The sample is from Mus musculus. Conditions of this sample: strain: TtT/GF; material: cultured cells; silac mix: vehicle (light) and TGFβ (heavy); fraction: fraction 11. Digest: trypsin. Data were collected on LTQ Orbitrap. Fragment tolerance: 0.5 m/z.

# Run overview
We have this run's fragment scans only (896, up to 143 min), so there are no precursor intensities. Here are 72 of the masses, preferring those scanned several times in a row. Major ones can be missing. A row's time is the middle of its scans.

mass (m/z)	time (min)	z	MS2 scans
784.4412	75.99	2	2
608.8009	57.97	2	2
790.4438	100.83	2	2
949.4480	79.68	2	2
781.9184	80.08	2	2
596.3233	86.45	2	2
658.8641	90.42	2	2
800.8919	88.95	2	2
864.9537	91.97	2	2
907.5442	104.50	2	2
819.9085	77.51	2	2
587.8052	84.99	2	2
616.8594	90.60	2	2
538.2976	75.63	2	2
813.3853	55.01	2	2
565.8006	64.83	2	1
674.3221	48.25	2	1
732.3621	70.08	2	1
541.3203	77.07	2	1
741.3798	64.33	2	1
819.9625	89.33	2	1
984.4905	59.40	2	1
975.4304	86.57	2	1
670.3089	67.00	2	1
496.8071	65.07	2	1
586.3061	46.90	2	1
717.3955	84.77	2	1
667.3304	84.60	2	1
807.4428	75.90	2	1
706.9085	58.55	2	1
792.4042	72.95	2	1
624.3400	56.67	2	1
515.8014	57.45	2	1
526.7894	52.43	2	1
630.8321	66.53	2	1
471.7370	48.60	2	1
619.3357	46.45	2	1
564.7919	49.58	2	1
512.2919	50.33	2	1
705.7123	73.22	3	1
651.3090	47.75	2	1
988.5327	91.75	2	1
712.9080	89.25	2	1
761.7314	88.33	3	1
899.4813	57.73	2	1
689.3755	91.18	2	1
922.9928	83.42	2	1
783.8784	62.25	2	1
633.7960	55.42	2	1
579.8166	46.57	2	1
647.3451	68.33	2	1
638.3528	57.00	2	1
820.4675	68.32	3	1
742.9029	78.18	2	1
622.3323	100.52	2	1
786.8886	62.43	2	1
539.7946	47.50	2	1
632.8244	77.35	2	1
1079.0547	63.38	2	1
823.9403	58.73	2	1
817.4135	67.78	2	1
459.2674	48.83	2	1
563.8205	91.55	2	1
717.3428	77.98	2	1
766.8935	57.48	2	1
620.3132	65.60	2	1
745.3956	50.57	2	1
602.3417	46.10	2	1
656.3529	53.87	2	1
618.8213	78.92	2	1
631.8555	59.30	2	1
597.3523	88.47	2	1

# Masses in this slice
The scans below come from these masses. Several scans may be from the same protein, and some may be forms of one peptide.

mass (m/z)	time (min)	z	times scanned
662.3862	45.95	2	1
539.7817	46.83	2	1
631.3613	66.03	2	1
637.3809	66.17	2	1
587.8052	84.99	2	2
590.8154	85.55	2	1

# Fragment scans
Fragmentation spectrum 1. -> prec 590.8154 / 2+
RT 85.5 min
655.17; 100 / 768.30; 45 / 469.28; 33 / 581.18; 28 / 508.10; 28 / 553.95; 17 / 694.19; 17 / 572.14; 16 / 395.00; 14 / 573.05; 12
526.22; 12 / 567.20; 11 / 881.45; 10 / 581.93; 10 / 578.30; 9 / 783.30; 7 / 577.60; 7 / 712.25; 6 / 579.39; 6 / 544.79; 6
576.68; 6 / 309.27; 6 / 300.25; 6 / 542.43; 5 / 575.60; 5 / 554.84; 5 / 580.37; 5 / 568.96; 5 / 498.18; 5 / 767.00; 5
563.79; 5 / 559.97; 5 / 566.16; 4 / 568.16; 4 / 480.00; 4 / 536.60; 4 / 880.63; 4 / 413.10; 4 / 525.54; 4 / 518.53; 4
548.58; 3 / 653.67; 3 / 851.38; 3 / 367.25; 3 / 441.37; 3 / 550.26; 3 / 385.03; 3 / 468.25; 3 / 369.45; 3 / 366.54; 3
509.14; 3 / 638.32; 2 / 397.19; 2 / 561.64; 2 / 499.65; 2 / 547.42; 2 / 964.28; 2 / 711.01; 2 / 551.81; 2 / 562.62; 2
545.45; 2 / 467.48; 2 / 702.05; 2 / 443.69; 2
Likeliest peptide: EGLLLWC(+57.02)QR(+6.02)
Est. probability: 0.99
Interpreted peaks:
655.17; 100 y4 / 768.30; 45 y5 / 469.28; 33 y3 / 581.18; 28 none / 508.10; 28 b5-H2O / 553.95; 17 none / 694.19; 17 b6-H2O / 572.14; 16 none / 395.00; 14 b4-H2O / 573.05; 12 none
526.22; 12 b5 / 567.20; 11 none / 881.45; 10 y6 / 581.93; 10 none / 578.30; 9 none / 783.30; 7 none / 577.60; 7 none / 712.25; 6 b6 / 579.39; 6 none / 544.79; 6 none
576.68; 6 none / 309.27; 6 y2 / 300.25; 6 b3 / 542.43; 5 none / 575.60; 5 none / 554.84; 5 none / 580.37; 5 none / 568.96; 5 none / 498.18; 5 none / 767.00; 5 none
563.79; 5 none / 559.97; 5 none / 566.16; 4 none / 568.16; 4 none / 480.00; 4 none / 536.60; 4 none / 880.63; 4 none / 413.10; 4 b4 / 525.54; 4 none / 518.53; 4 none
548.58; 3 none / 653.67; 3 none / 851.38; 3 none / 367.25; 3 none / 441.37; 3 none / 550.26; 3 none / 385.03; 3 none / 468.25; 3 none / 369.45; 3 none / 366.54; 3 none
509.14; 3 b5-H2O M+1 / 638.32; 2 y4-NH3 / 397.19; 2 none / 561.64; 2 none / 499.65; 2 none / 547.42; 2 none / 964.28; 2 none / 711.01; 2 none / 551.81; 2 none / 562.62; 2 none
545.45; 2 none / 467.48; 2 none / 702.05; 2 none / 443.69; 2 none

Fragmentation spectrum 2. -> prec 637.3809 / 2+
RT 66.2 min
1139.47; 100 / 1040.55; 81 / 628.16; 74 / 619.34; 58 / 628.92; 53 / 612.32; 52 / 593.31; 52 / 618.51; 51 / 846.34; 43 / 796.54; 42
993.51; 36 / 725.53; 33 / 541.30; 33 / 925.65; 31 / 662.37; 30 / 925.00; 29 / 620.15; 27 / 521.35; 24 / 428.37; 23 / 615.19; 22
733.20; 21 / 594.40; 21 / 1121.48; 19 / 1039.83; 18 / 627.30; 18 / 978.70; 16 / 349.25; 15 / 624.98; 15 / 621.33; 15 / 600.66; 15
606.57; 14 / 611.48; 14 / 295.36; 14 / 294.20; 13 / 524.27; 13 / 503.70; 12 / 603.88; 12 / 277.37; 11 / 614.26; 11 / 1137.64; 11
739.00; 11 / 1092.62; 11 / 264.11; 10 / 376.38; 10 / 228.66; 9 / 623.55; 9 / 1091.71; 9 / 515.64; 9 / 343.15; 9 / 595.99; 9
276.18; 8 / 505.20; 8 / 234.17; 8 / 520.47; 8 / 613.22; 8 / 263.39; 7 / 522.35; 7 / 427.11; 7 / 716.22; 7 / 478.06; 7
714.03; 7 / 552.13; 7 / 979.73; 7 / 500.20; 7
Likeliest peptide: K(+6.02)VDEAIALFQK(+6.02)
Est. probability: 0.99
Interpreted peaks:
1139.47; 100 y10 / 1040.55; 81 y9 / 628.16; 74 prec-H2O++ / 619.34; 58 none / 628.92; 53 none / 612.32; 52 y5 / 593.31; 52 none / 618.51; 51 none / 846.34; 43 b8 / 796.54; 42 y7
993.51; 36 b9 / 725.53; 33 y6 / 541.30; 33 y4 / 925.65; 31 y8 / 662.37; 30 b6 / 925.00; 29 none / 620.15; 27 none / 521.35; 24 none / 428.37; 23 y3 / 615.19; 22 none
733.20; 21 b7 / 594.40; 21 none / 1121.48; 19 b10 / 1039.83; 18 none / 627.30; 18 none / 978.70; 16 none / 349.25; 15 b3 / 624.98; 15 none / 621.33; 15 none / 600.66; 15 none
606.57; 14 none / 611.48; 14 none / 295.36; 14 none / 294.20; 13 none / 524.27; 13 y4-NH3 / 503.70; 12 none / 603.88; 12 none / 277.37; 11 none / 614.26; 11 none / 1137.64; 11 none
739.00; 11 none / 1092.62; 11 none / 264.11; 10 y2-NH3 / 376.38; 10 none / 228.66; 9 none / 623.55; 9 none / 1091.71; 9 none / 515.64; 9 none / 343.15; 9 none / 595.99; 9 none
276.18; 8 none / 505.20; 8 none / 234.17; 8 b2 / 520.47; 8 none / 613.22; 8 y5 M+1 / 263.39; 7 none / 522.35; 7 none / 427.11; 7 none / 716.22; 7 b7-NH3 / 478.06; 7 b4
714.03; 7 none / 552.13; 7 none / 979.73; 7 none / 500.20; 7 none

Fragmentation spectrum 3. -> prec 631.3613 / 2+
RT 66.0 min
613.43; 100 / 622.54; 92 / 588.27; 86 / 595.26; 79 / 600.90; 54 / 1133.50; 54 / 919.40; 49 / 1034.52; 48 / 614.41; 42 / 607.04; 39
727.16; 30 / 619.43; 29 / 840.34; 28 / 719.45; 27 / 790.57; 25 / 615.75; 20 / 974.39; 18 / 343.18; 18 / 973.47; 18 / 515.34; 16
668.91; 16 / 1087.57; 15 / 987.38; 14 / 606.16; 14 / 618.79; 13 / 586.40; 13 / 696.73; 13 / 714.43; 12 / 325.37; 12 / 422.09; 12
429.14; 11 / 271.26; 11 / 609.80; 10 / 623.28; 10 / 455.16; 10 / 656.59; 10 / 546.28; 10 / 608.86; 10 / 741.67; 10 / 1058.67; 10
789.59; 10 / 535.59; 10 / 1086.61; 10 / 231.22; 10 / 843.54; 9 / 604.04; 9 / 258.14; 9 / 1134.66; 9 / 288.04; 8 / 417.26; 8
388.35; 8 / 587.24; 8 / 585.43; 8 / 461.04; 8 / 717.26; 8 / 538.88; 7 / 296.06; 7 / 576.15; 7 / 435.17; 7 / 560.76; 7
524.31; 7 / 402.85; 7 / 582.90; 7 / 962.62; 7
Likeliest peptide: KVDEAIALFQK
Est. probability: 0.99
Interpreted peaks:
613.43; 100 none / 622.54; 92 prec-H2O++ / 588.27; 86 none / 595.26; 79 none / 600.90; 54 none / 1133.50; 54 y10 / 919.40; 49 y8 / 1034.52; 48 y9 / 614.41; 42 none / 607.04; 39 none
727.16; 30 b7 / 619.43; 29 none / 840.34; 28 b8 / 719.45; 27 y6 / 790.57; 25 y7 / 615.75; 20 none / 974.39; 18 none / 343.18; 18 b3 / 973.47; 18 none / 515.34; 16 none
668.91; 16 none / 1087.57; 15 none / 987.38; 14 b9 / 606.16; 14 y5 / 618.79; 13 none / 586.40; 13 none / 696.73; 13 none / 714.43; 12 none / 325.37; 12 none / 422.09; 12 y3
429.14; 11 none / 271.26; 11 none / 609.80; 10 none / 623.28; 10 none / 455.16; 10 b4-NH3 / 656.59; 10 none / 546.28; 10 none / 608.86; 10 none / 741.67; 10 none / 1058.67; 10 none
789.59; 10 none / 535.59; 10 none / 1086.61; 10 none / 231.22; 10 none / 843.54; 9 none / 604.04; 9 none / 258.14; 9 none / 1134.66; 9 y10 M+1 / 288.04; 8 none / 417.26; 8 none
388.35; 8 none / 587.24; 8 none / 585.43; 8 none / 461.04; 8 none / 717.26; 8 none / 538.88; 7 none / 296.06; 7 none / 576.15; 7 none / 435.17; 7 none / 560.76; 7 none
524.31; 7 none / 402.85; 7 none / 582.90; 7 none / 962.62; 7 none

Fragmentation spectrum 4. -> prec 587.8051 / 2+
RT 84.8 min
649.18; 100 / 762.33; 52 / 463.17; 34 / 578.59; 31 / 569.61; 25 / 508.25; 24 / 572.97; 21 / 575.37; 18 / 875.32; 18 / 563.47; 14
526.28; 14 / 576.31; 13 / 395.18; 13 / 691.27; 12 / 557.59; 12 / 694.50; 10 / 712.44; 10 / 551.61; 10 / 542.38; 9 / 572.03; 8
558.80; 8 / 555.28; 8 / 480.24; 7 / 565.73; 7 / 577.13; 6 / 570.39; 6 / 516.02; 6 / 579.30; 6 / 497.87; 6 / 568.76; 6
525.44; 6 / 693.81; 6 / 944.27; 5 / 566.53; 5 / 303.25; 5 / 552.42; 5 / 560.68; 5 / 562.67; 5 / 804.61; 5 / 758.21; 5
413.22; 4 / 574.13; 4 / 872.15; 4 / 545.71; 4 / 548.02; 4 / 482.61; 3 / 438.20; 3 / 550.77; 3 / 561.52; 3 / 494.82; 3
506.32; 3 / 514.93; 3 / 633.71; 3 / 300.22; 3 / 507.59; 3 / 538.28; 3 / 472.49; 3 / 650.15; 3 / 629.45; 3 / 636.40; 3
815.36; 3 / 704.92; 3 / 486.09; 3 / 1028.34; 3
Compared with scan 1, the neutral mass is about 6.02 Da lighter. Recurring here: scan 1's b3, b4, b5 and b6. Shifted by that mass: scan 1's y2 to 303.25, y3 to 463.17, y4 to 649.18, y5 to 762.33, y6 to 875.32.
Likeliest peptide: EGLLLWC(+57.02)QR
Est. probability: 0.99
Interpreted peaks:
649.18; 100 y4 / 762.33; 52 y5 / 463.17; 34 y3 / 578.59; 31 prec-H2O++ / 569.61; 25 none / 508.25; 24 b5-H2O / 572.97; 21 none / 575.37; 18 none / 875.32; 18 y6 / 563.47; 14 none
526.28; 14 b5 / 576.31; 13 none / 395.18; 13 b4-H2O / 691.27; 12 none / 557.59; 12 none / 694.50; 10 b6-H2O / 712.44; 10 b6 / 551.61; 10 none / 542.38; 9 none / 572.03; 8 none
558.80; 8 none / 555.28; 8 none / 480.24; 7 none / 565.73; 7 none / 577.13; 6 none / 570.39; 6 none / 516.02; 6 none / 579.30; 6 none / 497.87; 6 none / 568.76; 6 none
525.44; 6 none / 693.81; 6 none / 944.27; 5 none / 566.53; 5 none / 303.25; 5 y2 / 552.42; 5 none / 560.68; 5 none / 562.67; 5 none / 804.61; 5 none / 758.21; 5 none
413.22; 4 b4 / 574.13; 4 none / 872.15; 4 none / 545.71; 4 none / 548.02; 4 none / 482.61; 3 none / 438.20; 3 y6++ / 550.77; 3 none / 561.52; 3 none / 494.82; 3 none
506.32; 3 none / 514.93; 3 none / 633.71; 3 none / 300.22; 3 b3 / 507.59; 3 none / 538.28; 3 none / 472.49; 3 none / 650.15; 3 y4 M+1 / 629.45; 3 none / 636.40; 3 none
815.36; 3 none / 704.92; 3 none / 486.09; 3 none / 1028.34; 3 none

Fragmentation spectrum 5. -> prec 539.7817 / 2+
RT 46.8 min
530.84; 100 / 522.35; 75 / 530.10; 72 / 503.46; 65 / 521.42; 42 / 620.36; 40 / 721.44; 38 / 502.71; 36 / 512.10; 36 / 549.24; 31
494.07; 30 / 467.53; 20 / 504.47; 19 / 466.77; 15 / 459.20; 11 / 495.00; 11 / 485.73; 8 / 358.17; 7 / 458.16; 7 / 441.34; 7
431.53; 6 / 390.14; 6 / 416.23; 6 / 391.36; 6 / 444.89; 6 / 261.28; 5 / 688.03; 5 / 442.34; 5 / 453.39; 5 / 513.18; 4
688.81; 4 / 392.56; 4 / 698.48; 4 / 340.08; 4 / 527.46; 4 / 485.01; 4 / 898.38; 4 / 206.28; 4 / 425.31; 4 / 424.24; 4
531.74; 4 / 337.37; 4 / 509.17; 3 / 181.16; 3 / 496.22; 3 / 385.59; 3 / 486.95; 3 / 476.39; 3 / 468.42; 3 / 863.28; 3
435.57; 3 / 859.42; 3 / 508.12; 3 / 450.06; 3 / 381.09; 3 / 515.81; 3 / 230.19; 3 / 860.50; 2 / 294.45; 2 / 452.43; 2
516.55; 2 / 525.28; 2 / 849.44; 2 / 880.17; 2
Likeliest peptide: DGGQTAPASIR(+6.02)
Est. probability: 0.99
Interpreted peaks:
530.84; 100 prec-H2O++ / 522.35; 75 none / 530.10; 72 none / 503.46; 65 none / 521.42; 42 none / 620.36; 40 y6 / 721.44; 38 y7 / 502.71; 36 none / 512.10; 36 none / 549.24; 31 y5
494.07; 30 none / 467.53; 20 none / 504.47; 19 none / 466.77; 15 none / 459.20; 11 b5 / 495.00; 11 none / 485.73; 8 none / 358.17; 7 b4 / 458.16; 7 none / 441.34; 7 none
431.53; 6 none / 390.14; 6 none / 416.23; 6 none / 391.36; 6 none / 444.89; 6 none / 261.28; 5 none / 688.03; 5 none / 442.34; 5 none / 453.39; 5 none / 513.18; 4 none
688.81; 4 none / 392.56; 4 none / 698.48; 4 none / 340.08; 4 b4-H2O / 527.46; 4 none / 485.01; 4 none / 898.38; 4 b10 / 206.28; 4 none / 425.31; 4 none / 424.24; 4 none
531.74; 4 none / 337.37; 4 none / 509.17; 3 none / 181.16; 3 y1 / 496.22; 3 none / 385.59; 3 none / 486.95; 3 none / 476.39; 3 none / 468.42; 3 none / 863.28; 3 none
435.57; 3 none / 859.42; 3 none / 508.12; 3 none / 450.06; 3 none / 381.09; 3 none / 515.81; 3 none / 230.19; 3 none / 860.50; 2 none / 294.45; 2 none / 452.43; 2 y4
516.55; 2 none / 525.28; 2 none / 849.44; 2 y8 / 880.17; 2 none

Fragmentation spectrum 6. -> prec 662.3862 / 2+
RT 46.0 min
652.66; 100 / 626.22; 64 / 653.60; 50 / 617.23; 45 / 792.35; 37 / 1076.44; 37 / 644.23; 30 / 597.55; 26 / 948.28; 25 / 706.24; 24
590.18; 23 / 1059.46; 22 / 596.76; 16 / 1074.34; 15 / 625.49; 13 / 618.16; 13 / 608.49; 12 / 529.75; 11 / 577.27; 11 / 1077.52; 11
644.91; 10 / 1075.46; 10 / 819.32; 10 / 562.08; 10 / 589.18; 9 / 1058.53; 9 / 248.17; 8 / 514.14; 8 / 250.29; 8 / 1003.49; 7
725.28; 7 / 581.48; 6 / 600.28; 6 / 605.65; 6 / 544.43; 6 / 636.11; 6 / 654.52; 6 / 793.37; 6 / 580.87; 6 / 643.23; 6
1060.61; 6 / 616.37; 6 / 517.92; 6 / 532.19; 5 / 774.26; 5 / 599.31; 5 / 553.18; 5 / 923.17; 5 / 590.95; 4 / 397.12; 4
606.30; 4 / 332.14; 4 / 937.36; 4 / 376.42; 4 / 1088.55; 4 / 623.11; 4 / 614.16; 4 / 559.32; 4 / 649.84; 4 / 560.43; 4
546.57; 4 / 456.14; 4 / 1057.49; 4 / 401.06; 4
Likeliest peptide: LK(+6.02)QEIEQQAPK(+6.02)
Est. probability: 0.99
Interpreted peaks:
652.66; 100 none / 626.22; 64 none / 653.60; 50 none / 617.23; 45 none / 792.35; 37 none / 1076.44; 37 y9 / 644.23; 30 none / 597.55; 26 none / 948.28; 25 y8 / 706.24; 24 y6
590.18; 23 a5 / 1059.46; 22 y9-NH3 / 596.76; 16 y10-H2O++ / 1074.34; 15 b9 / 625.49; 13 none / 618.16; 13 none / 608.49; 12 none / 529.75; 11 none / 577.27; 11 y5 / 1077.52; 11 y9 M+1
644.91; 10 none / 1075.46; 10 b9 M+1 / 819.32; 10 y7 / 562.08; 10 none / 589.18; 9 none / 1058.53; 9 y9-H2O / 248.17; 8 b2 / 514.14; 8 none / 250.29; 8 none / 1003.49; 7 b8
725.28; 7 none / 581.48; 6 none / 600.28; 6 b5-H2O / 605.65; 6 none / 544.43; 6 none / 636.11; 6 none / 654.52; 6 none / 793.37; 6 none / 580.87; 6 none / 643.23; 6 none
1060.61; 6 y9-NH3 M+1 / 616.37; 6 none / 517.92; 6 none / 532.19; 5 none / 774.26; 5 none / 599.31; 5 none / 553.18; 5 none / 923.17; 5 none / 590.95; 4 none / 397.12; 4 none
606.30; 4 none / 332.14; 4 none / 937.36; 4 none / 376.42; 4 none / 1088.55; 4 none / 623.11; 4 none / 614.16; 4 none / 559.32; 4 none / 649.84; 4 none / 560.43; 4 none
546.57; 4 none / 456.14; 4 none / 1057.49; 4 b9-NH3 / 401.06; 4 none

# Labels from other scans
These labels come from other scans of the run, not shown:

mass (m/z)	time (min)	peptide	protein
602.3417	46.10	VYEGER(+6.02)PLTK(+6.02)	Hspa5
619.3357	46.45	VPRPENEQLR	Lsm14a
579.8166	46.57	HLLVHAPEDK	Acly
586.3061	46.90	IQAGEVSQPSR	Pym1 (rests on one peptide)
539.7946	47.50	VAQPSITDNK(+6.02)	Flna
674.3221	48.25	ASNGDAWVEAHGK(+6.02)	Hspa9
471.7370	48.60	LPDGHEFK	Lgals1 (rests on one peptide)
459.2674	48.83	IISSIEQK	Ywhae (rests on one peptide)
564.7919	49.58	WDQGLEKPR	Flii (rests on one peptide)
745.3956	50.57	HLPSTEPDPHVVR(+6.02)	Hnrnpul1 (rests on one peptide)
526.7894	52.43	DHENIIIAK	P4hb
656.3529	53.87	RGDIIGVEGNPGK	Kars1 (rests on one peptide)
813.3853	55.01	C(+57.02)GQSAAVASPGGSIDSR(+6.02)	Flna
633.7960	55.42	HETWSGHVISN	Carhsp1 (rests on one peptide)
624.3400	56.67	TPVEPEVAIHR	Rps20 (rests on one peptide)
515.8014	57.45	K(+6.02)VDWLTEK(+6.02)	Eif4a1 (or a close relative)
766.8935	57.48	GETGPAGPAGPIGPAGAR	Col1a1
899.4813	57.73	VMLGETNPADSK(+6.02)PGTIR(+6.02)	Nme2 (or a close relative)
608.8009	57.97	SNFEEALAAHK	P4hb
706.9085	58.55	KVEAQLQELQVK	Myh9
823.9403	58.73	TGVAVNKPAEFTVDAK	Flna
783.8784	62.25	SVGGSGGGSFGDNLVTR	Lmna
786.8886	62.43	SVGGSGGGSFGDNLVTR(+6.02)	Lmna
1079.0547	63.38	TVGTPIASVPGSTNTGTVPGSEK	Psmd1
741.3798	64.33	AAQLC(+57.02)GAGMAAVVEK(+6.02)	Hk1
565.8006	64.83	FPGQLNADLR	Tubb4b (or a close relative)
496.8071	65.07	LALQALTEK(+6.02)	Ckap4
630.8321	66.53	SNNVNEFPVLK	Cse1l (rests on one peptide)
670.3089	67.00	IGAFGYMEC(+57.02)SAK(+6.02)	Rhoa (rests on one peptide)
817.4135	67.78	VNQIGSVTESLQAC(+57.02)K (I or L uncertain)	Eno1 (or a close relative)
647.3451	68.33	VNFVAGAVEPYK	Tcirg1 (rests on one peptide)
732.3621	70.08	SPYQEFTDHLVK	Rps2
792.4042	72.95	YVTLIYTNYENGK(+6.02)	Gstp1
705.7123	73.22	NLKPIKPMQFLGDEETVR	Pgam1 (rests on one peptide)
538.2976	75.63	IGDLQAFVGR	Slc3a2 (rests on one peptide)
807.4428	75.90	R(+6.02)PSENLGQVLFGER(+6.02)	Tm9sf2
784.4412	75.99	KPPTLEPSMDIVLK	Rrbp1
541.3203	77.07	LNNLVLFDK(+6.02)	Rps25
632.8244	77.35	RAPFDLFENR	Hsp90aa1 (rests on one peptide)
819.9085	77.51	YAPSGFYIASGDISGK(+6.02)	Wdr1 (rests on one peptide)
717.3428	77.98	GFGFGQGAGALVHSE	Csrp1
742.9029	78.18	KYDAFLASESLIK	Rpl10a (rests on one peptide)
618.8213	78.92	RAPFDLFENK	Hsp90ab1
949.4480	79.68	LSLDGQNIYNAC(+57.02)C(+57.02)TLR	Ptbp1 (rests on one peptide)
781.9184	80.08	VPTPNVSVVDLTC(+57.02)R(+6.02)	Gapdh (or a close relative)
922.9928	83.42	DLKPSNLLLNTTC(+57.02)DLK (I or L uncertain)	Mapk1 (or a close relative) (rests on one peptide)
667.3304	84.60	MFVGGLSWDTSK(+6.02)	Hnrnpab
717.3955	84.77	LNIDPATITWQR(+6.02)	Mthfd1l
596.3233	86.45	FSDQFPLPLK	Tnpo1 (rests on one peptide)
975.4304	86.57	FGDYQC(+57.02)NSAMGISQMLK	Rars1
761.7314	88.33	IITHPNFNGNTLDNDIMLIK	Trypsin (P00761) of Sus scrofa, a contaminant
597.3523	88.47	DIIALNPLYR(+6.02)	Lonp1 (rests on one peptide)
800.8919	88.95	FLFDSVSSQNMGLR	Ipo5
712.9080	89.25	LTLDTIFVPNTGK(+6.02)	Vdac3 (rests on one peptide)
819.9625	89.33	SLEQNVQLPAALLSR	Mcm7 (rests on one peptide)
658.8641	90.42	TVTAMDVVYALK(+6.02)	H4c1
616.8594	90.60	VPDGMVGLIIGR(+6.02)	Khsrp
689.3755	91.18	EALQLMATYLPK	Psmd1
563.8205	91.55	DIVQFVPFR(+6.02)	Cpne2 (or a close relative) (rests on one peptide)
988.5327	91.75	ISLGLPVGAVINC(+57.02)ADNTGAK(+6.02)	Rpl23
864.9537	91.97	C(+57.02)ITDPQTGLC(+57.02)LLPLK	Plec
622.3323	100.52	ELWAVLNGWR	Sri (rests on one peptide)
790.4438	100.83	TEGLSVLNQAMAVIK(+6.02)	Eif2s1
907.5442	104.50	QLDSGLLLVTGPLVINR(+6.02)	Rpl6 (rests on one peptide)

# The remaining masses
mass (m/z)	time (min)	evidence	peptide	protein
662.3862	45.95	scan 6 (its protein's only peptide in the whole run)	LK(+6.02)QEIEQQAPK(+6.02)	Dst (rests on one peptide)
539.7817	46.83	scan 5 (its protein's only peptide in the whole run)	DGGQTAPASIR(+6.02)	Gsn (rests on one peptide)
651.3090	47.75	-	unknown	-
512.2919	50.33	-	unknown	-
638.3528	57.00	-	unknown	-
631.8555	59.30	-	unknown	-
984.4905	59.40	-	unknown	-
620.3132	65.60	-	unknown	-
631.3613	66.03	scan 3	KVDEAIALFQK	Vars1
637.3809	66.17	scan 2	K(+6.02)VDEAIALFQK(+6.02)	Vars1
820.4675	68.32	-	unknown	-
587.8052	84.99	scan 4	EGLLLWC(+57.02)QR	Actn4 (or a close relative)
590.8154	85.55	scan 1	EGLLLWC(+57.02)QR(+6.02)	Actn4 (or a close relative)